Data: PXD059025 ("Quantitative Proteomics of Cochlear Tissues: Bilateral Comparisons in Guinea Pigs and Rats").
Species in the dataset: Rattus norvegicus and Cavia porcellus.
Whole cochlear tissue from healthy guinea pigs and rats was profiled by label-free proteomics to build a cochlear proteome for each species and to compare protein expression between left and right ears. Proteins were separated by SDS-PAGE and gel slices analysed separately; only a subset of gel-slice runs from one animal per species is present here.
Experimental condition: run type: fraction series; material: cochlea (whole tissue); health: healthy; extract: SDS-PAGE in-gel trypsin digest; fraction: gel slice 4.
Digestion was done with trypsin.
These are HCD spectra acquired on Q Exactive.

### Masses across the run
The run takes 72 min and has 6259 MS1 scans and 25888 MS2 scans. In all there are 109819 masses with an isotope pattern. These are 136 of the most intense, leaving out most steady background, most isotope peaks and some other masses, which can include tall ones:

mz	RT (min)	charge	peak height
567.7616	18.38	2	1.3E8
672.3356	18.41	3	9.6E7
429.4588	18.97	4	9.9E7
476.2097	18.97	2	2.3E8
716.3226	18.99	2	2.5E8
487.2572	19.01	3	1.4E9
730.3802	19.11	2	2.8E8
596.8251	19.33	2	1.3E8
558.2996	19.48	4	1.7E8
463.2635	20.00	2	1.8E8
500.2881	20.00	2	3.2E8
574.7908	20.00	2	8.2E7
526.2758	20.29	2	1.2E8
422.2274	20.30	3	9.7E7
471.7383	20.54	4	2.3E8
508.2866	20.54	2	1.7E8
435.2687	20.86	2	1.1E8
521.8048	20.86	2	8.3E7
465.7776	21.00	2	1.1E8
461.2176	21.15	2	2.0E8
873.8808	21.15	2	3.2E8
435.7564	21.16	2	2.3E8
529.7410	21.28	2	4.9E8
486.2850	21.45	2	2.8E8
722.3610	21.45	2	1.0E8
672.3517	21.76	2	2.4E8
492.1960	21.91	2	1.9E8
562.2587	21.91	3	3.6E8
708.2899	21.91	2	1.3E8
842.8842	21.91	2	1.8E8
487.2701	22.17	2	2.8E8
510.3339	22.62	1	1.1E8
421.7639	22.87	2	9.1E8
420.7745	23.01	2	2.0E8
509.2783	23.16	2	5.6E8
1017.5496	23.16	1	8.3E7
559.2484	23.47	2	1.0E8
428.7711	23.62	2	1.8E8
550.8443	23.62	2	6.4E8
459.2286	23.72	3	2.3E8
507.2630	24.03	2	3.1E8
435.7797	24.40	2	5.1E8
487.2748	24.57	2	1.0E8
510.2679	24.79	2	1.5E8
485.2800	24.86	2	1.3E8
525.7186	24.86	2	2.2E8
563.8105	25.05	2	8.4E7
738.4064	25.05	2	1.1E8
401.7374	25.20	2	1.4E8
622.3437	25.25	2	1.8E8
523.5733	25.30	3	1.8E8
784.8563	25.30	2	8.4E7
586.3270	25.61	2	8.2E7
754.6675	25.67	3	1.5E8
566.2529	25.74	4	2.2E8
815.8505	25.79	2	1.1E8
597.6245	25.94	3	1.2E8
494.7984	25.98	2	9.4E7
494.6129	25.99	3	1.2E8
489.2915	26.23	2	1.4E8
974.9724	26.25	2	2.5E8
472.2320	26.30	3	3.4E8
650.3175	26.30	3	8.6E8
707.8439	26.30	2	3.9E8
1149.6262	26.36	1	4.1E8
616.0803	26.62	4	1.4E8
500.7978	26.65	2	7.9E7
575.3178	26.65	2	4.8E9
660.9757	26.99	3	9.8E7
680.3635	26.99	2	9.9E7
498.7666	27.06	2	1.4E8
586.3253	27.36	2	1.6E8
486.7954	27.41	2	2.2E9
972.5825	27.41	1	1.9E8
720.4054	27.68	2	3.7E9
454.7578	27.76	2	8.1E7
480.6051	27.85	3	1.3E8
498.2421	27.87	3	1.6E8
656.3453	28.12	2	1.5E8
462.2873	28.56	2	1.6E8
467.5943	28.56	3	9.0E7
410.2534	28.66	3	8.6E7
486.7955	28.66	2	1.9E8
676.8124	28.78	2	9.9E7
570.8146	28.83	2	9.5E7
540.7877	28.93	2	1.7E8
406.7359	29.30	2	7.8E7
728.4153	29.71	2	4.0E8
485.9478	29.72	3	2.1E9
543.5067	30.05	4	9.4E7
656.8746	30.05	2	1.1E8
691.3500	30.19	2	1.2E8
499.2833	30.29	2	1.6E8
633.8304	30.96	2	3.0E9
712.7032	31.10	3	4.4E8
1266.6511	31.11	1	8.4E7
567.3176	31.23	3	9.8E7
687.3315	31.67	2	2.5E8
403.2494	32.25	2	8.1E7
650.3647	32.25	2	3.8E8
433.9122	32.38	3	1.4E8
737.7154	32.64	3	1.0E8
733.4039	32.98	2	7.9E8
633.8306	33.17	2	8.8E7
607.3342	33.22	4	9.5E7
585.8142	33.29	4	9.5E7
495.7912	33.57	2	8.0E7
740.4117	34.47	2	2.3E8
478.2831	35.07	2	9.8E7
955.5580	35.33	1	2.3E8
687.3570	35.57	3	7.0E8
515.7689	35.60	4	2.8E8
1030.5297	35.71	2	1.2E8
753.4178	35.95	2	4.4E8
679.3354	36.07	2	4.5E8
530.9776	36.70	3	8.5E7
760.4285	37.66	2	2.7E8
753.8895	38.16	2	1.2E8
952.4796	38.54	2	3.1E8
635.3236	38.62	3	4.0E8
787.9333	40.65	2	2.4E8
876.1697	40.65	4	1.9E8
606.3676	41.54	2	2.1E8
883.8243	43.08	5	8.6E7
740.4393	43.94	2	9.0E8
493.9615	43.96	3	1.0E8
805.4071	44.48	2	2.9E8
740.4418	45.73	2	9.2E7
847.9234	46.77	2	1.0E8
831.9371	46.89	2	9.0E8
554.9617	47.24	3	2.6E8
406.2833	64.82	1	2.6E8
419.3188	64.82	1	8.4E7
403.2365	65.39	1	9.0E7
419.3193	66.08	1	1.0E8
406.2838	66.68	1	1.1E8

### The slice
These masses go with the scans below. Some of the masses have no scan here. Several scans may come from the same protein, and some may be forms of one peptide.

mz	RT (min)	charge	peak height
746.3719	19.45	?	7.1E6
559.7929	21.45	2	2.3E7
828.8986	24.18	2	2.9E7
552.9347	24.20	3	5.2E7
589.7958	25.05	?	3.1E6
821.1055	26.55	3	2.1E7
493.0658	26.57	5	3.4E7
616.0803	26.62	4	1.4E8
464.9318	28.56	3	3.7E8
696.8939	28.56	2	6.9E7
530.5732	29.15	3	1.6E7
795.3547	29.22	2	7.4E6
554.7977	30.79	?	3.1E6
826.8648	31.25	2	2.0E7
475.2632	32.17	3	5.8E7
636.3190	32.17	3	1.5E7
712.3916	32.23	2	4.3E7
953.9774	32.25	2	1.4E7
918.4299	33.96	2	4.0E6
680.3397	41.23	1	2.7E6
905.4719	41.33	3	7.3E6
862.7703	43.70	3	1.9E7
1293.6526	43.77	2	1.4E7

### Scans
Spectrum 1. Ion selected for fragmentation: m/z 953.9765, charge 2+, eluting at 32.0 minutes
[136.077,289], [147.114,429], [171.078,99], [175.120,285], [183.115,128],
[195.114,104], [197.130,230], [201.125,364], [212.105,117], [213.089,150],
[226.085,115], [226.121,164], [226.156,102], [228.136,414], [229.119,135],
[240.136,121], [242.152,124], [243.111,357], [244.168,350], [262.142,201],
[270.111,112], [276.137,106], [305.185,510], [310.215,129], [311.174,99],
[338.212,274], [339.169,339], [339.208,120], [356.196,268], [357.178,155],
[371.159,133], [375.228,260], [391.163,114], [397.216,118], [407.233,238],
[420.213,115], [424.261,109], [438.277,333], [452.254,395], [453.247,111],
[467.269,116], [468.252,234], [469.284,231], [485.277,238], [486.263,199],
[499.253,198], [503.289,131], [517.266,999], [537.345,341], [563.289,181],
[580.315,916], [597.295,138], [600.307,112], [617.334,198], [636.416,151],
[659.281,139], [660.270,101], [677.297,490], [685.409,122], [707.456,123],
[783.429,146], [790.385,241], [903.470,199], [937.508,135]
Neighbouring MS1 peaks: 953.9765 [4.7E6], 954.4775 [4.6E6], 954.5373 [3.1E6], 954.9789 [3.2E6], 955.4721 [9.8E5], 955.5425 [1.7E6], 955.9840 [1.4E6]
Putative peptide: DLKQEDFQLLC(cam)PDGTK (confident, 99%)
Source protein: Serotransferrin (Tf, P12346)
Peak labels:
[136.077,289] (?), [147.114,429] (y_1), [171.078,99] (?), [175.120,285] (?), [183.115,128] (?),
[195.114,104] (?), [197.130,230] (?), [201.125,364] (a_2), [212.105,117] (?), [213.089,150] (?),
[226.085,115] (?), [226.121,164] (?), [226.156,102] (?), [228.136,414] (?), [229.119,135] (b_2),
[240.136,121] (?), [242.152,124] (?), [243.111,357] (?), [244.168,350] (?), [262.142,201] (?),
[270.111,112] (internal PDG), [276.137,106] (?), [305.185,510] (y_3), [310.215,129] (?), [311.174,99] (?),
[338.212,274] (?), [339.169,339] (?), [339.208,120] (b_3-18), [356.196,268] (?), [357.178,155] (?),
[371.159,133] (internal PDGT), [375.228,260] (?), [391.163,114] (internal DFQ), [397.216,118] (?), [407.233,238] (?),
[420.213,115] (y_4), [424.261,109] (?), [438.277,333] (?), [452.254,395] (?), [453.247,111] (?),
[467.269,116] (b_4-18), [468.252,234] (b_4-17), [469.284,231] (?), [485.277,238] (b_4), [486.263,199] (?),
[499.253,198] (y_5-18), [503.289,131] (?), [517.266,999] (y_5), [537.345,341] (?), [563.289,181] (?),
[580.315,916] (?), [597.295,138] (b_5-17), [600.307,112] (?), [617.334,198] (?), [636.416,151] (?),
[659.281,139] (y_6-18), [660.270,101] (y_6-17), [677.297,490] (y_6), [685.409,122] (?), [707.456,123] (?),
[783.429,146] (?), [790.385,241] (y_7), [903.470,199] (y_8), [937.508,135] (?)

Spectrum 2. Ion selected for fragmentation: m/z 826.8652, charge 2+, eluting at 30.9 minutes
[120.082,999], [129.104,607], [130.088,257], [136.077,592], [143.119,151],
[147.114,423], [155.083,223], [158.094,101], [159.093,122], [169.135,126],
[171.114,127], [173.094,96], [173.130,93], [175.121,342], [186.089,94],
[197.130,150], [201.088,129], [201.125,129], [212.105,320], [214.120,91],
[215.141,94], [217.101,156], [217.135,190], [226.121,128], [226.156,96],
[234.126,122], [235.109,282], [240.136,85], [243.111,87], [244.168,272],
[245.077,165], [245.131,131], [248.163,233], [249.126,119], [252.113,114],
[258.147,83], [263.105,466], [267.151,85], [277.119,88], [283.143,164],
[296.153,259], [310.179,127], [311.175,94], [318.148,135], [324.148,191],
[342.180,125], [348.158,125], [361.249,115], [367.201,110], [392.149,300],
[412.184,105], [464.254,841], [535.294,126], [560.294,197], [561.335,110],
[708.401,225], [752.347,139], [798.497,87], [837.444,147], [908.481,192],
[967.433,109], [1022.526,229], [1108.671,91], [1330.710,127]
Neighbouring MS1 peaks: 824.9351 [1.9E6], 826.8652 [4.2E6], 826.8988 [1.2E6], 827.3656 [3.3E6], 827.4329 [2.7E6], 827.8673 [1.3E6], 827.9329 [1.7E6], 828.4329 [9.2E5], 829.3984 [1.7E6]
Putative peptide: FDEFFSQGC(cam)APGYK (confident, 99%)
Source protein: Serotransferrin (Tf, P12346)
Peak labels:
[120.082,999] (immonium F), [129.104,607] (y_1-18), [130.088,257] (y_1-17), [136.077,592] (immonium Y), [143.119,151] (?),
[147.114,423] (y_1), [155.083,223] (?), [158.094,101] (?), [159.093,122] (?), [169.135,126] (?),
[171.114,127] (?), [173.094,96] (?), [173.130,93] (?), [175.121,342] (?), [186.089,94] (?),
[197.130,150] (?), [201.088,129] (?), [201.125,129] (?), [212.105,320] (?), [214.120,91] (?),
[215.141,94] (?), [217.101,156] (?), [217.135,190] (?), [226.121,128] (internal APG), [226.156,96] (?),
[234.126,122] (?), [235.109,282] (a_2), [240.136,85] (?), [243.111,87] (?), [244.168,272] (?),
[245.077,165] (?), [245.131,131] (?), [248.163,233] (?), [249.126,119] (?), [252.113,114] (?),
[258.147,83] (?), [263.105,466] (b_2), [267.151,85] (?), [277.119,88] (?), [283.143,164] (?),
[296.153,259] (?), [310.179,127] (y_2), [311.175,94] (?), [318.148,135] (internal PGY), [324.148,191] (?),
[342.180,125] (?), [348.158,125] (?), [361.249,115] (?), [367.201,110] (y_3), [392.149,300] (b_3),
[412.184,105] (?), [464.254,841] (y_4), [535.294,126] (y_5), [560.294,197] (?), [561.335,110] (?),
[708.401,225] (?), [752.347,139] (y_7), [798.497,87] (?), [837.444,147] (?), [908.481,192] (?),
[967.433,109] (y_9), [1022.526,229] (?), [1108.671,91] (?), [1330.710,127] (?)

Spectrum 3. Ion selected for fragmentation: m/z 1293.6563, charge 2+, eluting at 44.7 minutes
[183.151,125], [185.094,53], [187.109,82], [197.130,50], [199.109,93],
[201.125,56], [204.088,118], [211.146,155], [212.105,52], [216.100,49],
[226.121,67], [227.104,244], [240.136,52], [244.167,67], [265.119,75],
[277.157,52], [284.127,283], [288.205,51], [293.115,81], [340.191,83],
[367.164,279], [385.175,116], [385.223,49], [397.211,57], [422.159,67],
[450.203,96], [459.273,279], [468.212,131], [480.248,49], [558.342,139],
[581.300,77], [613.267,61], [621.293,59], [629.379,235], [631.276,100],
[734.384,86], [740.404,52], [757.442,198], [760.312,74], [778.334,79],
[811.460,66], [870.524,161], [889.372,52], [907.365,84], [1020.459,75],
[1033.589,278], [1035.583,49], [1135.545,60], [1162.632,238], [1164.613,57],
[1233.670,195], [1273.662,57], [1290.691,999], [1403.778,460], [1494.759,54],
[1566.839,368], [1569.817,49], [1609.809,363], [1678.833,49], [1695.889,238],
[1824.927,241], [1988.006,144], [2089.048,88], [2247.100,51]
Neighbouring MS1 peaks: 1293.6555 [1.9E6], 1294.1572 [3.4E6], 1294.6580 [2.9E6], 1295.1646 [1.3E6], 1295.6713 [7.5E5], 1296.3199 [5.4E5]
Putative peptide: LPEGTTYEEYLGAEYLQAVGNIR (confident, 99%)
Source protein: Serotransferrin (Tf, P12346)
Peak labels:
[183.151,125] (a_2), [185.094,53] (?), [187.109,82] (?), [197.130,50] (?), [199.109,93] (internal PE-28),
[201.125,56] (?), [204.088,118] (?), [211.146,155] (b_2), [212.105,52] (?), [216.100,49] (?),
[226.121,67] (?), [227.104,244] (internal PE), [240.136,52] (?), [244.167,67] (?), [265.119,75] (internal TY),
[277.157,52] (internal YL), [284.127,283] (internal PEG), [288.205,51] (y_2), [293.115,81] (internal YE), [340.191,83] (b_3),
[367.164,279] (?), [385.175,116] (internal PEGT), [385.223,49] (y_3-17), [397.211,57] (b_4), [422.159,67] (internal YEE),
[450.203,96] (?), [459.273,279] (y_4), [468.212,131] (?), [480.248,49] (b_5-18), [558.342,139] (y_5),
[581.300,77] (b_6-18), [613.267,61] (?), [621.293,59] (?), [629.379,235] (y_6), [631.276,100] (?),
[734.384,86] (?), [740.404,52] (y_7-17), [757.442,198] (y_7), [760.312,74] (?), [778.334,79] (?),
[811.460,66] (?), [870.524,161] (y_8), [889.372,52] (?), [907.365,84] (?), [1020.459,75] (b_9),
[1033.589,278] (y_9), [1035.583,49] (?), [1135.545,60] (?), [1162.632,238] (y_10), [1164.613,57] (?),
[1233.670,195] (y_11), [1273.662,57] (y_12-17), [1290.691,999] (y_12), [1403.778,460] (y_13), [1494.759,54] (?),
[1566.839,368] (y_14), [1569.817,49] (?), [1609.809,363] (?), [1678.833,49] (?), [1695.889,238] (y_15),
[1824.927,241] (y_16), [1988.006,144] (y_17), [2089.048,88] (y_18), [2247.100,51] (y_20)

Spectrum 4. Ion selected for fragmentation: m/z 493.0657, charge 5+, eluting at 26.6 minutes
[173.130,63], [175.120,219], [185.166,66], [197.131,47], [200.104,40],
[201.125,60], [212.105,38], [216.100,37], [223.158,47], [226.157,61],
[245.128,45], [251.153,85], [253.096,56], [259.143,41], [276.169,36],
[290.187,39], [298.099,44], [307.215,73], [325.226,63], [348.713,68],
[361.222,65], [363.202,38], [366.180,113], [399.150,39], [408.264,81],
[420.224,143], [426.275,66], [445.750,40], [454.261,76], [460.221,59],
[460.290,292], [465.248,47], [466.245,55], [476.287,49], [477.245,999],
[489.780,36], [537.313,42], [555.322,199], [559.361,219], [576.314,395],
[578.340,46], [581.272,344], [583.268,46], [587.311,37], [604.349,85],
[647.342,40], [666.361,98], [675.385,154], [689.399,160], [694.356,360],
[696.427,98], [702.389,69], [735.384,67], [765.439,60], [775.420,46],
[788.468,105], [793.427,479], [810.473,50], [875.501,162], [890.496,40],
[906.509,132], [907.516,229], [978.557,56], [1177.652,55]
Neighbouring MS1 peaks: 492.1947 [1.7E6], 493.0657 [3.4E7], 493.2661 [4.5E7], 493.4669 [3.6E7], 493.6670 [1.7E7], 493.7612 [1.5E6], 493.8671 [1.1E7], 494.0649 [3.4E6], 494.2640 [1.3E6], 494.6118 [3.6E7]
Putative peptide: KPVTEFATC(cam)HLAQAPNHVVVSR (confident, 99%)
Source protein: Serotransferrin (Tf, P12346)
Peak labels:
[173.130,63] (?), [175.120,219] (y_1), [185.166,66] (?), [197.131,47] (?), [200.104,40] (?),
[201.125,60] (?), [212.105,38] (?), [216.100,37] (?), [223.158,47] (?), [226.157,61] (b_2),
[245.128,45] (y_2-17), [251.153,85] (?), [253.096,56] (?), [259.143,41] (?), [276.169,36] (?),
[290.187,39] (?), [298.099,44] (?), [307.215,73] (b_3-18), [325.226,63] (b_3), [348.713,68] (y_6^2),
[361.222,65] (y_3), [363.202,38] (?), [366.180,113] (?), [399.150,39] (internal TC(cam)H), [408.264,81] (b_4-18),
[420.224,143] (?), [426.275,66] (b_4), [445.750,40] (y_8-17^2), [454.261,76] (y_8^2), [460.221,59] (?),
[460.290,292] (y_4), [465.248,47] (?), [466.245,55] (?), [476.287,49] (?), [477.245,999] (?),
[489.780,36] (y_9^2), [537.313,42] (b_5-18), [555.322,199] (b_5), [559.361,219] (y_5), [576.314,395] (?),
[578.340,46] (?), [581.272,344] (?), [583.268,46] (?), [587.311,37] (y_16^3), [604.349,85] (?),
[647.342,40] (?), [666.361,98] (?), [675.385,154] (?), [689.399,160] (?), [694.356,360] (?),
[696.427,98] (y_6), [702.389,69] (b_6), [735.384,67] (?), [765.439,60] (?), [775.420,46] (?),
[788.468,105] (?), [793.427,479] (?), [810.473,50] (y_7), [875.501,162] (?), [890.496,40] (y_8-17),
[906.509,132] (?), [907.516,229] (y_8), [978.557,56] (y_9), [1177.652,55] (y_11)

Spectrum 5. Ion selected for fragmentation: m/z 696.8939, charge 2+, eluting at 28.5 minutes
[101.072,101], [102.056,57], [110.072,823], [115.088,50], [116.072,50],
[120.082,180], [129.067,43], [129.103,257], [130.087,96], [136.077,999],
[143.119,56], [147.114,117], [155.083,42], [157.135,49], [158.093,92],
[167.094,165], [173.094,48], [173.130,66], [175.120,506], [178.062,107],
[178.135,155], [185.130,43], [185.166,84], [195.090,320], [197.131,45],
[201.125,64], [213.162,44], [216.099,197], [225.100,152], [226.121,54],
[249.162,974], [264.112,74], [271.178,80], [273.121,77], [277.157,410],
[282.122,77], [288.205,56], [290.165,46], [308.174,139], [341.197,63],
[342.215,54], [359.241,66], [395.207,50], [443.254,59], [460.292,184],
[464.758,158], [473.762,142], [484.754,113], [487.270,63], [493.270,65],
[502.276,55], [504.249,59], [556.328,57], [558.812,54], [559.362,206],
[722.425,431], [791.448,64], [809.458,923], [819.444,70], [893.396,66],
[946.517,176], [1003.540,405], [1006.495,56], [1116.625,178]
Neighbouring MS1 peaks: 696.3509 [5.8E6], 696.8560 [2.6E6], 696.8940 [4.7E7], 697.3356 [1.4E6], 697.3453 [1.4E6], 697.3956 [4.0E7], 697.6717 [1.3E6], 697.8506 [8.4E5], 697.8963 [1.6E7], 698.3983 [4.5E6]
Putative peptide: LYLGHSYVTAIR (confident, 99%)
Source protein: Serotransferrin (Tf, P12346)
Peak labels:
[101.072,101] (?), [102.056,57] (?), [110.072,823] (immonium H), [115.088,50] (?), [116.072,50] (?),
[120.082,180] (?), [129.067,43] (?), [129.103,257] (?), [130.087,96] (?), [136.077,999] (immonium Y),
[143.119,56] (?), [147.114,117] (?), [155.083,42] (internal TA-18), [157.135,49] (internal AI-28), [158.093,92] (y_1-17),
[167.094,165] (internal GH-28), [173.094,48] (internal TA), [173.130,66] (internal VT-28), [175.120,506] (y_1), [178.062,107] (?),
[178.135,155] (?), [185.130,43] (internal AI), [185.166,84] (?), [195.090,320] (internal GH), [197.131,45] (?),
[201.125,64] (internal VT), [213.162,44] (?), [216.099,197] (?), [225.100,152] (internal HS), [226.121,54] (?),
[249.162,974] (a_2), [264.112,74] (internal GHS-18), [271.178,80] (y_2-17), [273.121,77] (?), [277.157,410] (b_2),
[282.122,77] (internal GHS), [288.205,56] (y_2), [290.165,46] (?), [308.174,139] (internal LGH), [341.197,63] (?),
[342.215,54] (y_3-17), [359.241,66] (y_3), [395.207,50] (internal LGHS), [443.254,59] (?), [460.292,184] (y_4),
[464.758,158] (y_8-18^2), [473.762,142] (y_8^2), [484.754,113] (?), [487.270,63] (?), [493.270,65] (y_9-18^2),
[502.276,55] (y_9^2), [504.249,59] (?), [556.328,57] (?), [558.812,54] (y_10^2), [559.362,206] (y_5),
[722.425,431] (y_6), [791.448,64] (y_7-18), [809.458,923] (y_7), [819.444,70] (?), [893.396,66] (?),
[946.517,176] (y_8), [1003.540,405] (y_9), [1006.495,56] (?), [1116.625,178] (y_10)

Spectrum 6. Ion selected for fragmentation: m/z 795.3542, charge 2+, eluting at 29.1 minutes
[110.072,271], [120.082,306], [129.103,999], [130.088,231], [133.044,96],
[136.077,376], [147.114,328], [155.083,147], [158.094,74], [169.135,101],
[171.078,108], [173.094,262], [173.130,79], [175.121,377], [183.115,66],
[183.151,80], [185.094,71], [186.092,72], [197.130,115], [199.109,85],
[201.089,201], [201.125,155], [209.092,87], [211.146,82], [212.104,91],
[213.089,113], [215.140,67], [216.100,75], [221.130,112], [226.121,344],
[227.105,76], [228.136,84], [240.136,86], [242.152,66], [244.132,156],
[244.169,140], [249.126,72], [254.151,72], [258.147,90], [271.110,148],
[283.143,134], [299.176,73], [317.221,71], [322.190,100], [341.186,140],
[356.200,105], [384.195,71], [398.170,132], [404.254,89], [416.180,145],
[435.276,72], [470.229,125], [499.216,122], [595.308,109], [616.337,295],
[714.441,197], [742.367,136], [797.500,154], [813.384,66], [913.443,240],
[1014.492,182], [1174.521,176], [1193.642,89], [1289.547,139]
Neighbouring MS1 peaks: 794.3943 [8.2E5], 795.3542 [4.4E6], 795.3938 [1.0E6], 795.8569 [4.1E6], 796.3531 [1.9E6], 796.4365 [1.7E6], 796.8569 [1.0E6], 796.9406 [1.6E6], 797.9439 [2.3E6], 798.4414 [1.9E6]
Putative peptide: GDKDC(cam)TGNFC(cam)LFR (confident, 99%)
Source protein: Serotransferrin (Tf, P12346)
Peak labels:
[110.072,271] (?), [120.082,306] (immonium F), [129.103,999] (?), [130.088,231] (?), [133.044,96] (immonium C(cam)),
[136.077,376] (?), [147.114,328] (?), [155.083,147] (?), [158.094,74] (y_1-17), [169.135,101] (?),
[171.078,108] (?), [173.094,262] (?), [173.130,79] (?), [175.121,377] (y_1), [183.115,66] (?),
[183.151,80] (?), [185.094,71] (?), [186.092,72] (?), [197.130,115] (?), [199.109,85] (?),
[201.089,201] (?), [201.125,155] (?), [209.092,87] (?), [211.146,82] (?), [212.104,91] (?),
[213.089,113] (?), [215.140,67] (?), [216.100,75] (?), [221.130,112] (?), [226.121,344] (?),
[227.105,76] (?), [228.136,84] (?), [240.136,86] (?), [242.152,66] (?), [244.132,156] (?),
[244.169,140] (?), [249.126,72] (?), [254.151,72] (?), [258.147,90] (?), [271.110,148] (?),
[283.143,134] (b_3-18), [299.176,73] (?), [317.221,71] (?), [322.190,100] (y_2), [341.186,140] (?),
[356.200,105] (?), [384.195,71] (?), [398.170,132] (b_4-18), [404.254,89] (?), [416.180,145] (b_4),
[435.276,72] (y_3), [470.229,125] (?), [499.216,122] (?), [595.308,109] (y_4), [616.337,295] (?),
[714.441,197] (?), [742.367,136] (?), [797.500,154] (?), [813.384,66] (?), [913.443,240] (y_7),
[1014.492,182] (y_8), [1174.521,176] (y_9), [1193.642,89] (?), [1289.547,139] (y_10)

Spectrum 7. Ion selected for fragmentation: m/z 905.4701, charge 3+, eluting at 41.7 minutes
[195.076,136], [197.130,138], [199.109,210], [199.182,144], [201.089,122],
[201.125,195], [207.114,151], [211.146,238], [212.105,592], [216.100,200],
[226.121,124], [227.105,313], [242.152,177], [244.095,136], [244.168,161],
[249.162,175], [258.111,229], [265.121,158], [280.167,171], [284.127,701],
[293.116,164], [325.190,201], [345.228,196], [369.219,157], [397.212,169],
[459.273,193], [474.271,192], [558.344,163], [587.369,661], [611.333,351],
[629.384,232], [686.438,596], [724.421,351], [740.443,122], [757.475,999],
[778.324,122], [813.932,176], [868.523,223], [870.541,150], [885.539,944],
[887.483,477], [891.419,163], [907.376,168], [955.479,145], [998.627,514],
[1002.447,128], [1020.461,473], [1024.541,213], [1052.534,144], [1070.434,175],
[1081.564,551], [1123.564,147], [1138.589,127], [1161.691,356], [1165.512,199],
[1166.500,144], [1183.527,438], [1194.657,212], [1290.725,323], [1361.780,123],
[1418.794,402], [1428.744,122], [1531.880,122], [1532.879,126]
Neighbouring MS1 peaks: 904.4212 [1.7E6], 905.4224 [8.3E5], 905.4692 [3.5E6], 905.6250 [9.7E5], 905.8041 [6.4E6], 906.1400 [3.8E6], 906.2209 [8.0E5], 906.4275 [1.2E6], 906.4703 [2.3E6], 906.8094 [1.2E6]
Compared with scan 3, the neutral mass is about 128.09 Da heavier. Recurring here: that scan's b_2, b_4 and b_9. Moved by the same mass: that scan's y_4 to 587.369 (y_5 here), y_5 to 686.438 (y_6 here), y_6 to 757.475 (y_7 here), y_7 to 885.539 (y_8 here), y_8 to 998.627 (y_9 here).
Putative peptide: LPEGTTYEEYLGAEYLQAVGNIRK (confident, 98%)
Source protein: Serotransferrin (Tf, P12346)
Peak labels:
[195.076,136] (?), [197.130,138] (?), [199.109,210] (internal PE-28), [199.182,144] (?), [201.089,122] (internal AE),
[201.125,195] (?), [207.114,151] (?), [211.146,238] (b_2), [212.105,592] (?), [216.100,200] (?),
[226.121,124] (?), [227.105,313] (internal PE), [242.152,177] (internal LQ), [244.095,136] (?), [244.168,161] (?),
[249.162,175] (?), [258.111,229] (internal GAE), [265.121,158] (internal TY), [280.167,171] (?), [284.127,701] (internal PEG),
[293.116,164] (internal YE), [325.190,201] (?), [345.228,196] (?), [369.219,157] (a_4), [397.212,169] (b_4),
[459.273,193] (?), [474.271,192] (?), [558.344,163] (?), [587.369,661] (y_5), [611.333,351] (?),
[629.384,232] (?), [686.438,596] (y_6), [724.421,351] (?), [740.443,122] (y_7-17), [757.475,999] (y_7),
[778.324,122] (?), [813.932,176] (?), [868.523,223] (?), [870.541,150] (?), [885.539,944] (y_8),
[887.483,477] (?), [891.419,163] (b_8), [907.376,168] (?), [955.479,145] (?), [998.627,514] (y_9),
[1002.447,128] (b_9-18), [1020.461,473] (b_9), [1024.541,213] (?), [1052.534,144] (?), [1070.434,175] (?),
[1081.564,551] (?), [1123.564,147] (?), [1138.589,127] (?), [1161.691,356] (y_10), [1165.512,199] (b_10-18),
[1166.500,144] (?), [1183.527,438] (b_10), [1194.657,212] (?), [1290.725,323] (y_11), [1361.780,123] (y_12),
[1418.794,402] (y_13), [1428.744,122] (?), [1531.880,122] (y_14), [1532.879,126] (y_14 iso1)

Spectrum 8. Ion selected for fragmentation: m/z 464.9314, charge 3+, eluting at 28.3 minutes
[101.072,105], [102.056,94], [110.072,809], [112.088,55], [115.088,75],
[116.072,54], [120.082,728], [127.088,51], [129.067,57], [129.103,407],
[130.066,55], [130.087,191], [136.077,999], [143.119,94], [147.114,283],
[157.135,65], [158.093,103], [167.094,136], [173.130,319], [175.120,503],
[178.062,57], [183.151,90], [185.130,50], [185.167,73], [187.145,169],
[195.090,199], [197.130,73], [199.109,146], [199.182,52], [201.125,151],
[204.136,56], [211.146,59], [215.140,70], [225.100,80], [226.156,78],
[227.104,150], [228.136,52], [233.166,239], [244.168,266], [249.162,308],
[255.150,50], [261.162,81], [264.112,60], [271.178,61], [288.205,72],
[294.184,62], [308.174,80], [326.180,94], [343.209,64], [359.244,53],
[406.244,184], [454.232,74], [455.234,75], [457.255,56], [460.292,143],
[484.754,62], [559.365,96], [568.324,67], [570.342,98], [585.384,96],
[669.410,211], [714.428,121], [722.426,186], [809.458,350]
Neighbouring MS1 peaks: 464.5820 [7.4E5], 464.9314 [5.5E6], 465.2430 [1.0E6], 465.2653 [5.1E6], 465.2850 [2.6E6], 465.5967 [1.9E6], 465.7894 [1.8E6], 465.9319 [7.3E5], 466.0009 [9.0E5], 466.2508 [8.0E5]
The same neutral mass as scan 5, at another charge and at about the same time. Recurring here: that scan's y_1, y_2, y_3, y_4, y_5, y_6 and y_7.
Putative peptide: LYLGHSYVTAIR (confident, 99%)
Source protein: Serotransferrin (Tf, P12346)
Peak labels:
[101.072,105] (?), [102.056,94] (?), [110.072,809] (immonium H), [112.088,55] (immonium R-17), [115.088,75] (?),
[116.072,54] (?), [120.082,728] (?), [127.088,51] (?), [129.067,57] (?), [129.103,407] (?),
[130.066,55] (?), [130.087,191] (?), [136.077,999] (immonium Y), [143.119,94] (?), [147.114,283] (?),
[157.135,65] (?), [158.093,103] (y_1-17), [167.094,136] (?), [173.130,319] (?), [175.120,503] (y_1),
[178.062,57] (?), [183.151,90] (?), [185.130,50] (?), [185.167,73] (?), [187.145,169] (?),
[195.090,199] (?), [197.130,73] (?), [199.109,146] (?), [199.182,52] (?), [201.125,151] (?),
[204.136,56] (?), [211.146,59] (?), [215.140,70] (?), [225.100,80] (?), [226.156,78] (?),
[227.104,150] (?), [228.136,52] (?), [233.166,239] (?), [244.168,266] (?), [249.162,308] (a_2),
[255.150,50] (?), [261.162,81] (?), [264.112,60] (?), [271.178,61] (y_2-17), [288.205,72] (y_2),
[294.184,62] (?), [308.174,80] (internal LGH), [326.180,94] (?), [343.209,64] (?), [359.244,53] (y_3),
[406.244,184] (?), [454.232,74] (?), [455.234,75] (?), [457.255,56] (?), [460.292,143] (y_4),
[484.754,62] (?), [559.365,96] (y_5), [568.324,67] (?), [570.342,98] (?), [585.384,96] (?),
[669.410,211] (?), [714.428,121] (?), [722.426,186] (y_6), [809.458,350] (y_7)

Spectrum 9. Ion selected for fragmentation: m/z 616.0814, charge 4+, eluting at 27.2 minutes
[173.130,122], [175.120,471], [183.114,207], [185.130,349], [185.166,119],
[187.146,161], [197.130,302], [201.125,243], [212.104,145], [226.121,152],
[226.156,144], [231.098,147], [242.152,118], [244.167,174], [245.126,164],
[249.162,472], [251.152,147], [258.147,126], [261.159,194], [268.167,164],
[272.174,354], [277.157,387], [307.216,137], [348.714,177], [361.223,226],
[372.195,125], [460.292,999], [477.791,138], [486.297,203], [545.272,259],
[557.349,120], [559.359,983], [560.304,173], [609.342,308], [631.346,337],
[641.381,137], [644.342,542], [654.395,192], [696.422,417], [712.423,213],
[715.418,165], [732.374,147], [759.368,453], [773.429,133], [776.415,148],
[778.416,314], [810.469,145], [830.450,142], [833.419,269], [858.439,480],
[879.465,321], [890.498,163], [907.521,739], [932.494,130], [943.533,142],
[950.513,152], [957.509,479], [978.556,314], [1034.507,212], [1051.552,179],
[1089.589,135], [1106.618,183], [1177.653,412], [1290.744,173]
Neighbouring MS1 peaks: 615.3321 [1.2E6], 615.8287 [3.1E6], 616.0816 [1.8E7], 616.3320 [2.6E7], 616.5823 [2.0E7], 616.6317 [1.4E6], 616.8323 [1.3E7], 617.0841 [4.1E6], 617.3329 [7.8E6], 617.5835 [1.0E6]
The same neutral mass as scan 4, at another charge. The peaks in common include that scan's y_4, y_5, y_6, y_6^2, y_7, y_8, y_9 and y_11.
Putative peptide: KPVTEFATC(cam)HLAQAPNHVVVSR (confident, 99%)
Source protein: Serotransferrin (Tf, P12346)
Peak labels:
[173.130,122] (?), [175.120,471] (y_1), [183.114,207] (?), [185.130,349] (?), [185.166,119] (?),
[187.146,161] (?), [197.130,302] (?), [201.125,243] (?), [212.104,145] (?), [226.121,152] (?),
[226.156,144] (b_2), [231.098,147] (?), [242.152,118] (?), [244.167,174] (?), [245.126,164] (y_2-17),
[249.162,472] (?), [251.152,147] (?), [258.147,126] (?), [261.159,194] (?), [268.167,164] (?),
[272.174,354] (?), [277.157,387] (?), [307.216,137] (b_3-18), [348.714,177] (y_6^2), [361.223,226] (y_3),
[372.195,125] (?), [460.292,999] (y_4), [477.791,138] (?), [486.297,203] (?), [545.272,259] (?),
[557.349,120] (?), [559.359,983] (y_5), [560.304,173] (?), [609.342,308] (?), [631.346,337] (?),
[641.381,137] (?), [644.342,542] (?), [654.395,192] (?), [696.422,417] (y_6), [712.423,213] (?),
[715.418,165] (?), [732.374,147] (?), [759.368,453] (?), [773.429,133] (b_7), [776.415,148] (?),
[778.416,314] (?), [810.469,145] (y_7), [830.450,142] (?), [833.419,269] (?), [858.439,480] (?),
[879.465,321] (?), [890.498,163] (y_8-17), [907.521,739] (y_8), [932.494,130] (?), [943.533,142] (?),
[950.513,152] (?), [957.509,479] (?), [978.556,314] (y_9), [1034.507,212] (b_9), [1051.552,179] (?),
[1089.589,135] (y_10-17), [1106.618,183] (y_10), [1177.653,412] (y_11), [1290.744,173] (y_12)

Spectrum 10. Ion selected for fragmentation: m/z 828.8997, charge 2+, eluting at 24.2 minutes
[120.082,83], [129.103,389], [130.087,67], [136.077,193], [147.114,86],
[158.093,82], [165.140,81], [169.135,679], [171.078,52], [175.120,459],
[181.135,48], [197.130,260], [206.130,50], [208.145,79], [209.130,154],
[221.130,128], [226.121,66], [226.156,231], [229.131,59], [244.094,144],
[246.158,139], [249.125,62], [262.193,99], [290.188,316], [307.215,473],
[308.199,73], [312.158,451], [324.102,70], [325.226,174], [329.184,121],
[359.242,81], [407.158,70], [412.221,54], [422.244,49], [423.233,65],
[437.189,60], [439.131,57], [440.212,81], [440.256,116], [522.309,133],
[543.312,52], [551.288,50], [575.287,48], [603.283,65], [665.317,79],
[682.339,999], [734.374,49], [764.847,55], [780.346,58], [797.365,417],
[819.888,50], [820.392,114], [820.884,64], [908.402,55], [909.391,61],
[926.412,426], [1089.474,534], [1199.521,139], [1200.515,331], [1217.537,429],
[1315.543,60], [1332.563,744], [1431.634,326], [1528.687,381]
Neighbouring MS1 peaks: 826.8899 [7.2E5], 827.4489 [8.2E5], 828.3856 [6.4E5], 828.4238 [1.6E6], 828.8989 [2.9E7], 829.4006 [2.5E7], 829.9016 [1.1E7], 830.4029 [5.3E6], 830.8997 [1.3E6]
Putative peptide: KPVDQYEDC(cam)YLAR (confident, 99%)
Source protein: Serotransferrin (Tf, P12346)
Peak labels:
[120.082,83] (?), [129.103,389] (?), [130.087,67] (?), [136.077,193] (immonium Y), [147.114,86] (?),
[158.093,82] (y_1-17), [165.140,81] (?), [169.135,679] (internal PV-28), [171.078,52] (?), [175.120,459] (y_1),
[181.135,48] (?), [197.130,260] (internal PV), [206.130,50] (?), [208.145,79] (b_2-18), [209.130,154] (b_2-17),
[221.130,128] (?), [226.121,66] (?), [226.156,231] (b_2), [229.131,59] (y_2-17), [244.094,144] (internal DQ),
[246.158,139] (y_2), [249.125,62] (?), [262.193,99] (?), [290.188,316] (?), [307.215,473] (b_3-18),
[308.199,73] (b_3-17), [312.158,451] (internal PVD), [324.102,70] (internal C(cam)Y), [325.226,174] (b_3), [329.184,121] (?),
[359.242,81] (y_3), [407.158,70] (internal DQY), [412.221,54] (?), [422.244,49] (b_4-18), [423.233,65] (?),
[437.189,60] (internal C(cam)YL), [439.131,57] (internal DC(cam)Y), [440.212,81] (?), [440.256,116] (b_4), [522.309,133] (y_4),
[543.312,52] (?), [551.288,50] (b_5-17), [575.287,48] (?), [603.283,65] (internal PVDQY), [665.317,79] (y_5-17),
[682.339,999] (y_5), [734.374,49] (?), [764.847,55] (y_12^2), [780.346,58] (y_6-17), [797.365,417] (y_6),
[819.888,50] (prec-18^2), [820.392,114] (?), [820.884,64] (?), [908.402,55] (y_7-18), [909.391,61] (y_7-17),
[926.412,426] (y_7), [1089.474,534] (y_8), [1199.521,139] (y_9-18), [1200.515,331] (y_9-17), [1217.537,429] (y_9),
[1315.543,60] (y_10-17), [1332.563,744] (y_10), [1431.634,326] (y_11), [1528.687,381] (y_12)

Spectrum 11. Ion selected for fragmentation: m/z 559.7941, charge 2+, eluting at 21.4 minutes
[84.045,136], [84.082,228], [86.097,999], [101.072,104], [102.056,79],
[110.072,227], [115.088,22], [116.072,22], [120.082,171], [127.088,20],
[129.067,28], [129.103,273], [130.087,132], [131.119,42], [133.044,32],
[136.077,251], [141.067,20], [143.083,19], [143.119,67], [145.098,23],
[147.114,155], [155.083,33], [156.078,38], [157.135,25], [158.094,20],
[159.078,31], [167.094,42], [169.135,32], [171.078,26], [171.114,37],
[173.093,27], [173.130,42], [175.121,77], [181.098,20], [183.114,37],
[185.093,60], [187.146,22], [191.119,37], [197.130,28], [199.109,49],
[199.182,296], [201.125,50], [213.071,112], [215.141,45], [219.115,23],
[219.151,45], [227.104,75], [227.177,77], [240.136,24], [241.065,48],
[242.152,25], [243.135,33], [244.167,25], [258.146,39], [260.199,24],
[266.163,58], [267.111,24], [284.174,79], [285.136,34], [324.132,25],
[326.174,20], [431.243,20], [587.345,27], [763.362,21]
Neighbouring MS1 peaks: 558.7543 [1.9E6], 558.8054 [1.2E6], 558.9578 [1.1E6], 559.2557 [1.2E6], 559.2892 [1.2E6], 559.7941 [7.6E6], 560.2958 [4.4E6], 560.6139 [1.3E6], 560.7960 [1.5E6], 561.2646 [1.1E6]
Putative peptide: LLEAC(cam)TFHK (confident, 99%)
Source protein: Serotransferrin (Tf, P12346)
Peak labels:
[84.045,136] (immonium E-18), [84.082,228] (immonium K-17), [86.097,999] (immonium L/I), [101.072,104] (?), [102.056,79] (immonium E),
[110.072,227] (immonium H), [115.088,22] (?), [116.072,22] (?), [120.082,171] (immonium F), [127.088,20] (?),
[129.067,28] (?), [129.103,273] (y_1-18), [130.087,132] (y_1-17), [131.119,42] (?), [133.044,32] (immonium C(cam)),
[136.077,251] (?), [141.067,20] (?), [143.083,19] (?), [143.119,67] (?), [145.098,23] (?),
[147.114,155] (y_1), [155.083,33] (?), [156.078,38] (?), [157.135,25] (?), [158.094,20] (?),
[159.078,31] (?), [167.094,42] (?), [169.135,32] (?), [171.078,26] (?), [171.114,37] (?),
[173.093,27] (?), [173.130,42] (?), [175.121,77] (?), [181.098,20] (?), [183.114,37] (?),
[185.093,60] (?), [187.146,22] (?), [191.119,37] (?), [197.130,28] (?), [199.109,49] (?),
[199.182,296] (a_2), [201.125,50] (?), [213.071,112] (?), [215.141,45] (internal LE-28), [219.115,23] (?),
[219.151,45] (?), [227.104,75] (?), [227.177,77] (b_2), [240.136,24] (?), [241.065,48] (?),
[242.152,25] (?), [243.135,33] (internal LE), [244.167,25] (?), [258.146,39] (?), [260.199,24] (?),
[266.163,58] (y_2-18), [267.111,24] (?), [284.174,79] (y_2), [285.136,34] (internal FH), [324.132,25] (?),
[326.174,20] (?), [431.243,20] (y_3), [587.345,27] (?), [763.362,21] (y_6)

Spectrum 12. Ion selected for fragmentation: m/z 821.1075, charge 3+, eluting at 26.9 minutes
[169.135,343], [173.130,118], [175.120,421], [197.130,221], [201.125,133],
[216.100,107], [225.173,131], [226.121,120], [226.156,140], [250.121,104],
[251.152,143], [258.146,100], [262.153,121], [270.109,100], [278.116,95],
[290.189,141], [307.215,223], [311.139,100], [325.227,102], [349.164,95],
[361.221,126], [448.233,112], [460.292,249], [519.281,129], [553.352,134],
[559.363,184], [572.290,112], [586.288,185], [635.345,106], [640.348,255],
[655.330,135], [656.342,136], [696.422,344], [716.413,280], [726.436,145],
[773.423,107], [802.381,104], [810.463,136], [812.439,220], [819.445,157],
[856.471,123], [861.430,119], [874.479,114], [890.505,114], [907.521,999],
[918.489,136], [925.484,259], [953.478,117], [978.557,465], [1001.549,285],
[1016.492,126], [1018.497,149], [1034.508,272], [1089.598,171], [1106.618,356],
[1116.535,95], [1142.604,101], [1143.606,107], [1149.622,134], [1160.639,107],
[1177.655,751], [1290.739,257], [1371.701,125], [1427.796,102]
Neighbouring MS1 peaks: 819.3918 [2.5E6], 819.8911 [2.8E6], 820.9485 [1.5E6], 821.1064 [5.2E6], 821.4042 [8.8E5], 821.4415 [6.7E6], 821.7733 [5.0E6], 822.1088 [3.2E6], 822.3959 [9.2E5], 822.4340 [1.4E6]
The same neutral mass as scan 9, in a different charge state and at about the same time. The peaks in common include that scan's y_5, y_6, y_7, y_8, y_9, y_10, y_11 and y_12.
Putative peptide: KPVTEFATC(cam)HLAQAPNHVVVSR (confident, 99%)
Source protein: Serotransferrin (Tf, P12346)
Peak labels:
[169.135,343] (internal PV-28), [173.130,118] (internal VT-28), [175.120,421] (y_1), [197.130,221] (internal PV), [201.125,133] (internal VT),
[216.100,107] (?), [225.173,131] (?), [226.121,120] (?), [226.156,140] (b_2), [250.121,104] (?),
[251.152,143] (internal HL), [258.146,100] (?), [262.153,121] (y_2), [270.109,100] (?), [278.116,95] (?),
[290.189,141] (?), [307.215,223] (b_3-18), [311.139,100] (?), [325.227,102] (b_3), [349.164,95] (internal PNH),
[361.221,126] (y_3), [448.233,112] (internal PNHV), [460.292,249] (y_4), [519.281,129] (?), [553.352,134] (?),
[559.363,184] (y_5), [572.290,112] (?), [586.288,185] (b_10^2), [635.345,106] (?), [640.348,255] (?),
[655.330,135] (?), [656.342,136] (?), [696.422,344] (y_6), [716.413,280] (?), [726.436,145] (?),
[773.423,107] (b_7), [802.381,104] (?), [810.463,136] (y_7), [812.439,220] (?), [819.445,157] (?),
[856.471,123] (b_8-18), [861.430,119] (?), [874.479,114] (b_8), [890.505,114] (?), [907.521,999] (y_8),
[918.489,136] (?), [925.484,259] (?), [953.478,117] (?), [978.557,465] (y_9), [1001.549,285] (?),
[1016.492,126] (b_9-18), [1018.497,149] (?), [1034.508,272] (b_9), [1089.598,171] (y_10-17), [1106.618,356] (y_10),
[1116.535,95] (?), [1142.604,101] (?), [1143.606,107] (?), [1149.622,134] (?), [1160.639,107] (?),
[1177.655,751] (y_11), [1290.739,257] (y_12), [1371.701,125] (?), [1427.796,102] (y_13)

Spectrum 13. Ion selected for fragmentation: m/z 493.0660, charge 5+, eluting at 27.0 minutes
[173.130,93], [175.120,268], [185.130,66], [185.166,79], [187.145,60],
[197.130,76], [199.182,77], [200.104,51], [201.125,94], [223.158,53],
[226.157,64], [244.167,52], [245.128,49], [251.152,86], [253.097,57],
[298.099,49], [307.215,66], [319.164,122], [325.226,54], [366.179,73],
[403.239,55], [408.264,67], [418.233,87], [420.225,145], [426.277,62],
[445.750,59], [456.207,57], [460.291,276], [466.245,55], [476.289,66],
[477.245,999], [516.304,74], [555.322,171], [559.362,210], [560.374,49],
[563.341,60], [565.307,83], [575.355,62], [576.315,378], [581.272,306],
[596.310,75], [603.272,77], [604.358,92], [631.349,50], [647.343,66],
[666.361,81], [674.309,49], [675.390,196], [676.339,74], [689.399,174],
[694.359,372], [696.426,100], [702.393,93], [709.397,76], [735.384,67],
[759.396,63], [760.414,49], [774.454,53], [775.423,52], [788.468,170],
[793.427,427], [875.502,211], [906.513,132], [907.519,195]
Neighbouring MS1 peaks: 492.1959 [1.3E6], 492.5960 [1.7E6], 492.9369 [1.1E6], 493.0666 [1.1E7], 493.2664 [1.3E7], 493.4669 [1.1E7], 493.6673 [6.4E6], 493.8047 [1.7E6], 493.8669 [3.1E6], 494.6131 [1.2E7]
Same precursor as scan 4 and at about the same time. Shared peaks include scan 4's b_4, b_5, b_6, y_1, y_4, y_5, y_6 and y_8.
Putative peptide: KPVTEFATC(cam)HLAQAPNHVVVSR (fairly confident, 90%)
Source protein: Serotransferrin (Tf, P12346)
Peak labels:
[173.130,93] (?), [175.120,268] (y_1), [185.130,66] (?), [185.166,79] (?), [187.145,60] (?),
[197.130,76] (?), [199.182,77] (?), [200.104,51] (?), [201.125,94] (?), [223.158,53] (?),
[226.157,64] (b_2), [244.167,52] (?), [245.128,49] (y_2-17), [251.152,86] (?), [253.097,57] (?),
[298.099,49] (?), [307.215,66] (b_3-18), [319.164,122] (?), [325.226,54] (b_3), [366.179,73] (?),
[403.239,55] (?), [408.264,67] (b_4-18), [418.233,87] (?), [420.225,145] (?), [426.277,62] (b_4),
[445.750,59] (y_8-17^2), [456.207,57] (?), [460.291,276] (y_4), [466.245,55] (?), [476.289,66] (?),
[477.245,999] (?), [516.304,74] (?), [555.322,171] (b_5), [559.362,210] (y_5), [560.374,49] (?),
[563.341,60] (?), [565.307,83] (?), [575.355,62] (?), [576.315,378] (?), [581.272,306] (?),
[596.310,75] (?), [603.272,77] (?), [604.358,92] (?), [631.349,50] (?), [647.343,66] (?),
[666.361,81] (?), [674.309,49] (?), [675.390,196] (?), [676.339,74] (?), [689.399,174] (?),
[694.359,372] (?), [696.426,100] (y_6), [702.393,93] (b_6), [709.397,76] (?), [735.384,67] (?),
[759.396,63] (?), [760.414,49] (?), [774.454,53] (?), [775.423,52] (?), [788.468,170] (?),
[793.427,427] (?), [875.502,211] (?), [906.513,132] (?), [907.519,195] (y_8)

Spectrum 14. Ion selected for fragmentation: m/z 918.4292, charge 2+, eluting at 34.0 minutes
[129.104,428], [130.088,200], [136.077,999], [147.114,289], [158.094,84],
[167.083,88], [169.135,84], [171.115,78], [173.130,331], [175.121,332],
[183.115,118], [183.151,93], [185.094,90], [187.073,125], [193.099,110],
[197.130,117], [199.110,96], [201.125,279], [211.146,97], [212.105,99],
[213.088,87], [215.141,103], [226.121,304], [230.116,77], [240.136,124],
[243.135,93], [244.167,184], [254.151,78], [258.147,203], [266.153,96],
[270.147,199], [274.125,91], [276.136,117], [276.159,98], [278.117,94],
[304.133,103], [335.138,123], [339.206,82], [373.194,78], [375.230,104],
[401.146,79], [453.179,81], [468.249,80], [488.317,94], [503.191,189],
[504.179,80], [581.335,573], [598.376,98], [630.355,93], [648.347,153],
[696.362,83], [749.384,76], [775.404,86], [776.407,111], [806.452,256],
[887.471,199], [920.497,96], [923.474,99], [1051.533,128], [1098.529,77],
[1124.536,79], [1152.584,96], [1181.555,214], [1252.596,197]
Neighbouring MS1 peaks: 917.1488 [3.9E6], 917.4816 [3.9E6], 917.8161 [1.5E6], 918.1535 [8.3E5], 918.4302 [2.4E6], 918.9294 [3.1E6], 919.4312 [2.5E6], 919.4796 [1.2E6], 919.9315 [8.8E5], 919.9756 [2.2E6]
Putative peptide: EGYNGYTGAFQC(cam)LVEK (confident, 99%)
Source protein: Serotransferrin (Tf, P12346)
Peak labels:
[129.104,428] (y_1-18), [130.088,200] (y_1-17), [136.077,999] (immonium Y), [147.114,289] (y_1), [158.094,84] (?),
[167.083,88] (?), [169.135,84] (?), [171.115,78] (?), [173.130,331] (?), [175.121,332] (?),
[183.115,118] (?), [183.151,93] (?), [185.094,90] (?), [187.073,125] (b_2), [193.099,110] (?),
[197.130,117] (?), [199.110,96] (?), [201.125,279] (?), [211.146,97] (?), [212.105,99] (internal TGA-18),
[213.088,87] (?), [215.141,103] (?), [226.121,304] (?), [230.116,77] (internal TGA), [240.136,124] (?),
[243.135,93] (?), [244.167,184] (?), [254.151,78] (?), [258.147,203] (y_2-18), [266.153,96] (?),
[270.147,199] (?), [274.125,91] (?), [276.136,117] (internal GAF), [276.159,98] (y_2), [278.117,94] (?),
[304.133,103] (?), [335.138,123] (internal GYN), [339.206,82] (?), [373.194,78] (internal C(cam)LV), [375.230,104] (y_3),
[401.146,79] (?), [453.179,81] (?), [468.249,80] (?), [488.317,94] (y_4), [503.191,189] (b_5-18),
[504.179,80] (b_5-17), [581.335,573] (?), [598.376,98] (?), [630.355,93] (?), [648.347,153] (y_5),
[696.362,83] (?), [749.384,76] (?), [775.404,86] (?), [776.407,111] (y_6), [806.452,256] (?),
[887.471,199] (?), [920.497,96] (?), [923.474,99] (y_7), [1051.533,128] (y_9), [1098.529,77] (?),
[1124.536,79] (?), [1152.584,96] (y_10), [1181.555,214] (?), [1252.596,197] (?)

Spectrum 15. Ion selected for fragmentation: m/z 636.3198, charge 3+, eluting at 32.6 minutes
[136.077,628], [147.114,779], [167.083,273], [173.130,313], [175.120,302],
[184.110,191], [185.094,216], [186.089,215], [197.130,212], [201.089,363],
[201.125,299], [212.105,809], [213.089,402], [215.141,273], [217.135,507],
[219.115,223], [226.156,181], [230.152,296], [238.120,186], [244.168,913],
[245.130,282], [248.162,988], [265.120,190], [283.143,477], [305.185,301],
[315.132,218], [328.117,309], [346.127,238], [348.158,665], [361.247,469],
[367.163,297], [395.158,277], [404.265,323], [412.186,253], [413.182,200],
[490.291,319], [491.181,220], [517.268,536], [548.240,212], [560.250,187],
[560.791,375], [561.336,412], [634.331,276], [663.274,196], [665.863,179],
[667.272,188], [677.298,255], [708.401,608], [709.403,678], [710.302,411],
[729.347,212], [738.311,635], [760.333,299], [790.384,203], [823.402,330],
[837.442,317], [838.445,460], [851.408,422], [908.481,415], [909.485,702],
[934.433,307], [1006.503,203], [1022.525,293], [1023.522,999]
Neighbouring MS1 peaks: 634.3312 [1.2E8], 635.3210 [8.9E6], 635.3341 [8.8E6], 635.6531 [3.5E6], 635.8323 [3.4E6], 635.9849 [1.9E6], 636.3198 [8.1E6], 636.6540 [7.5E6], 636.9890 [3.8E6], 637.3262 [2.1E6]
Same neutral mass as scan 1, in a different charge state. Recurring here: that scan's y_1, y_3, y_5, y_6 and y_7.
Putative peptide: DLKQEDFQLLC(cam)PDGTK (fairly confident, 90%)
Source protein: Serotransferrin (Tf, P12346)
Peak labels:
[136.077,628] (?), [147.114,779] (y_1), [167.083,273] (?), [173.130,313] (?), [175.120,302] (?),
[184.110,191] (?), [185.094,216] (?), [186.089,215] (?), [197.130,212] (?), [201.089,363] (?),
[201.125,299] (a_2), [212.105,809] (?), [213.089,402] (?), [215.141,273] (?), [217.135,507] (?),
[219.115,223] (?), [226.156,181] (?), [230.152,296] (y_2-18), [238.120,186] (?), [244.168,913] (?),
[245.130,282] (?), [248.162,988] (y_2), [265.120,190] (?), [283.143,477] (?), [305.185,301] (y_3),
[315.132,218] (?), [328.117,309] (?), [346.127,238] (?), [348.158,665] (?), [361.247,469] (?),
[367.163,297] (?), [395.158,277] (?), [404.265,323] (?), [412.186,253] (?), [413.182,200] (?),
[490.291,319] (?), [491.181,220] (?), [517.268,536] (y_5), [548.240,212] (?), [560.250,187] (?),
[560.791,375] (?), [561.336,412] (?), [634.331,276] (?), [663.274,196] (?), [665.863,179] (?),
[667.272,188] (?), [677.298,255] (y_6), [708.401,608] (?), [709.403,678] (?), [710.302,411] (?),
[729.347,212] (b_6), [738.311,635] (?), [760.333,299] (?), [790.384,203] (y_7), [823.402,330] (?),
[837.442,317] (?), [838.445,460] (?), [851.408,422] (?), [908.481,415] (?), [909.485,702] (?),
[934.433,307] (?), [1006.503,203] (?), [1022.525,293] (?), [1023.522,999] (?)

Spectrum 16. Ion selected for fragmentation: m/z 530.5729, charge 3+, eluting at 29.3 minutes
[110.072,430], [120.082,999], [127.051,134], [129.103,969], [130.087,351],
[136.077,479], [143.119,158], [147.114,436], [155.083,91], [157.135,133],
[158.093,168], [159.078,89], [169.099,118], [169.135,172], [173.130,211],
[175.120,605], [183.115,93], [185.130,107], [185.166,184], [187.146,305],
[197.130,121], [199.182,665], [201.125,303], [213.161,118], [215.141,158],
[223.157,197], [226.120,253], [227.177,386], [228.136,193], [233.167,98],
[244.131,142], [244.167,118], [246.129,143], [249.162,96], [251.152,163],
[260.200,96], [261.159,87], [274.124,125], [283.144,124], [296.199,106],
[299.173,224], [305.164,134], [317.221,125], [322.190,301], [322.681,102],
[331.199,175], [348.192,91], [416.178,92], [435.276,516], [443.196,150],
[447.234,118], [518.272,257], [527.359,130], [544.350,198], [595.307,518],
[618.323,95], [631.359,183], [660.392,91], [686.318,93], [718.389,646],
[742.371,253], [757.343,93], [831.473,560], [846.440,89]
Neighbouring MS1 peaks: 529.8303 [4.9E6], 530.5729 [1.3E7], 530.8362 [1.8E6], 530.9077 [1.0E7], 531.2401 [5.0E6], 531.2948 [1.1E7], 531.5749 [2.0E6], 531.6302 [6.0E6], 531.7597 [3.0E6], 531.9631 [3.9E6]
The same neutral mass as scan 6, at another charge and at about the same time. Shared peaks include that scan's b_4, y_1, y_2, y_3 and y_4.
Putative peptide: GDKDC(cam)TGNFC(cam)LFR (confident, 99%)
Source protein: Serotransferrin (Tf, P12346)
Peak labels:
[110.072,430] (?), [120.082,999] (immonium F), [127.051,134] (?), [129.103,969] (?), [130.087,351] (?),
[136.077,479] (?), [143.119,158] (?), [147.114,436] (?), [155.083,91] (?), [157.135,133] (?),
[158.093,168] (y_1-17), [159.078,89] (?), [169.099,118] (?), [169.135,172] (?), [173.130,211] (?),
[175.120,605] (y_1), [183.115,93] (?), [185.130,107] (?), [185.166,184] (?), [187.146,305] (?),
[197.130,121] (?), [199.182,665] (?), [201.125,303] (?), [213.161,118] (?), [215.141,158] (?),
[223.157,197] (?), [226.120,253] (?), [227.177,386] (?), [228.136,193] (?), [233.167,98] (?),
[244.131,142] (?), [244.167,118] (?), [246.129,143] (?), [249.162,96] (?), [251.152,163] (?),
[260.200,96] (?), [261.159,87] (?), [274.124,125] (?), [283.144,124] (b_3-18), [296.199,106] (?),
[299.173,224] (?), [305.164,134] (y_2-17), [317.221,125] (?), [322.190,301] (y_2), [322.681,102] (?),
[331.199,175] (?), [348.192,91] (?), [416.178,92] (b_4), [435.276,516] (y_3), [443.196,150] (?),
[447.234,118] (?), [518.272,257] (?), [527.359,130] (?), [544.350,198] (?), [595.307,518] (y_4),
[618.323,95] (?), [631.359,183] (?), [660.392,91] (?), [686.318,93] (?), [718.389,646] (?),
[742.371,253] (y_5), [757.343,93] (?), [831.473,560] (?), [846.440,89] (?)
Apparently also in the isolation window: ILISLATGNR, 2+, precursor 529.33. Ions: 227.177 (b_2), 447.234 (y_4), 518.272 (y_5), 631.359 (y_6), 718.389 (y_7), 831.473 (y_8)

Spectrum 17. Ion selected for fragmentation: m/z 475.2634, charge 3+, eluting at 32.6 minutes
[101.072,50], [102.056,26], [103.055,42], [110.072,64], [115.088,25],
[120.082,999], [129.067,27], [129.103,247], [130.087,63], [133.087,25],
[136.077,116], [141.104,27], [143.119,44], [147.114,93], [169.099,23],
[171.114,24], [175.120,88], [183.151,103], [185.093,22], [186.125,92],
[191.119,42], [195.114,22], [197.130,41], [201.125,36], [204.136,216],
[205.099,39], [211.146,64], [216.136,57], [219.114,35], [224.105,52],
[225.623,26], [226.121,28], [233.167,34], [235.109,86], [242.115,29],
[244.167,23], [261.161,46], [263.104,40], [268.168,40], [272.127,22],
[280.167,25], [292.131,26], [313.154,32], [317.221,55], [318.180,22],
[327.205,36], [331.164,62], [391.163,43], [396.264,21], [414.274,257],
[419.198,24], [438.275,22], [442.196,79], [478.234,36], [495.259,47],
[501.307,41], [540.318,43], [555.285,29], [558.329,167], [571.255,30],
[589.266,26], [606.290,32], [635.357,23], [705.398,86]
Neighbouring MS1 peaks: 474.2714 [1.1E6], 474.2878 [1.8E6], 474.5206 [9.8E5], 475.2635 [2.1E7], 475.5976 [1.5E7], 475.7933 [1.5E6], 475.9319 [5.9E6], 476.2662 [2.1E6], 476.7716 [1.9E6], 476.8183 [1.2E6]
Putative peptide: SKDFQLFGSPLGK (confident, 99%)
Source protein: Serotransferrin (Tf, P12346)
Peak labels:
[101.072,50] (immonium Q), [102.056,26] (?), [103.055,42] (?), [110.072,64] (?), [115.088,25] (?),
[120.082,999] (immonium F), [129.067,27] (?), [129.103,247] (y_1-18), [130.087,63] (y_1-17), [133.087,25] (?),
[136.077,116] (?), [141.104,27] (?), [143.119,44] (internal LG-28), [147.114,93] (y_1), [169.099,23] (?),
[171.114,24] (internal LG), [175.120,88] (?), [183.151,103] (internal PL-28), [185.093,22] (internal SP), [186.125,92] (y_2-18),
[191.119,42] (?), [195.114,22] (?), [197.130,41] (?), [201.125,36] (?), [204.136,216] (y_2),
[205.099,39] (internal FG), [211.146,64] (internal PL), [216.136,57] (b_2), [219.114,35] (?), [224.105,52] (internal GSP-18),
[225.623,26] (?), [226.121,28] (?), [233.167,34] (internal LF-28), [235.109,86] (internal DF-28), [242.115,29] (internal GSP),
[244.167,23] (?), [261.161,46] (internal LF), [263.104,40] (internal DF), [268.168,40] (internal PLG), [272.127,22] (?),
[280.167,25] (?), [292.131,26] (internal FGS), [313.154,32] (b_3-18), [317.221,55] (y_3), [318.180,22] (?),
[327.205,36] (?), [331.164,62] (b_3), [391.163,43] (internal DFQ), [396.264,21] (y_4-18), [414.274,257] (y_4),
[419.198,24] (?), [438.275,22] (?), [442.196,79] (?), [478.234,36] (b_4), [495.259,47] (?),
[501.307,41] (y_5), [540.318,43] (y_6-18), [555.285,29] (?), [558.329,167] (y_6), [571.255,30] (?),
[589.266,26] (b_5-17), [606.290,32] (b_5), [635.357,23] (?), [705.398,86] (y_7)

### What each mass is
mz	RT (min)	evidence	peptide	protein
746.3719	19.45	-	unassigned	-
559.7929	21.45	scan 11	LLEAC(cam)TFHK	Tf
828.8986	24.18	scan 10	KPVDQYEDC(cam)YLAR	Tf
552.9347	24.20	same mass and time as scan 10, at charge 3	KPVDQYEDC(cam)YLAR	Tf
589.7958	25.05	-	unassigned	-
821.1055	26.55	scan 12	KPVTEFATC(cam)HLAQAPNHVVVSR	Tf
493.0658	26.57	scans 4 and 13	KPVTEFATC(cam)HLAQAPNHVVVSR	Tf
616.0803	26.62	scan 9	KPVTEFATC(cam)HLAQAPNHVVVSR	Tf
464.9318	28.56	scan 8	LYLGHSYVTAIR	Tf
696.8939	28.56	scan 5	LYLGHSYVTAIR	Tf
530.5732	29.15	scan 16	GDKDC(cam)TGNFC(cam)LFR	Tf
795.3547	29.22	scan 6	GDKDC(cam)TGNFC(cam)LFR	Tf
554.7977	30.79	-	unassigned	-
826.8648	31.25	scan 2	FDEFFSQGC(cam)APGYK	Tf
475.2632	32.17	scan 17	SKDFQLFGSPLGK	Tf
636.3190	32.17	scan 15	DLKQEDFQLLC(cam)PDGTK	Tf
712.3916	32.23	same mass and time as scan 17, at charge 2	SKDFQLFGSPLGK	Tf
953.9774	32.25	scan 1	DLKQEDFQLLC(cam)PDGTK	Tf
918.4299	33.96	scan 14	EGYNGYTGAFQC(cam)LVEK	Tf
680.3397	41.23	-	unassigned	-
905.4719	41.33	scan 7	LPEGTTYEEYLGAEYLQAVGNIRK	Tf
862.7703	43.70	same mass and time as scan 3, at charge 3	LPEGTTYEEYLGAEYLQAVGNIR	Tf
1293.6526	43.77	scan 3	LPEGTTYEEYLGAEYLQAVGNIR	Tf

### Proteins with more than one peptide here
- Scans 1, 2, 3, 4, 5, 6, 7, 8, 9, 10, 11, 12, 13, 14, 15, 16 and 17: 11 peptides of Serotransferrin (Tf, P12346). These scans cover residues 252-264, 298-310, 332-343, 497-510, 531-546, 572-609, 630-642, 660-683 and 689-697 of its 698 residues.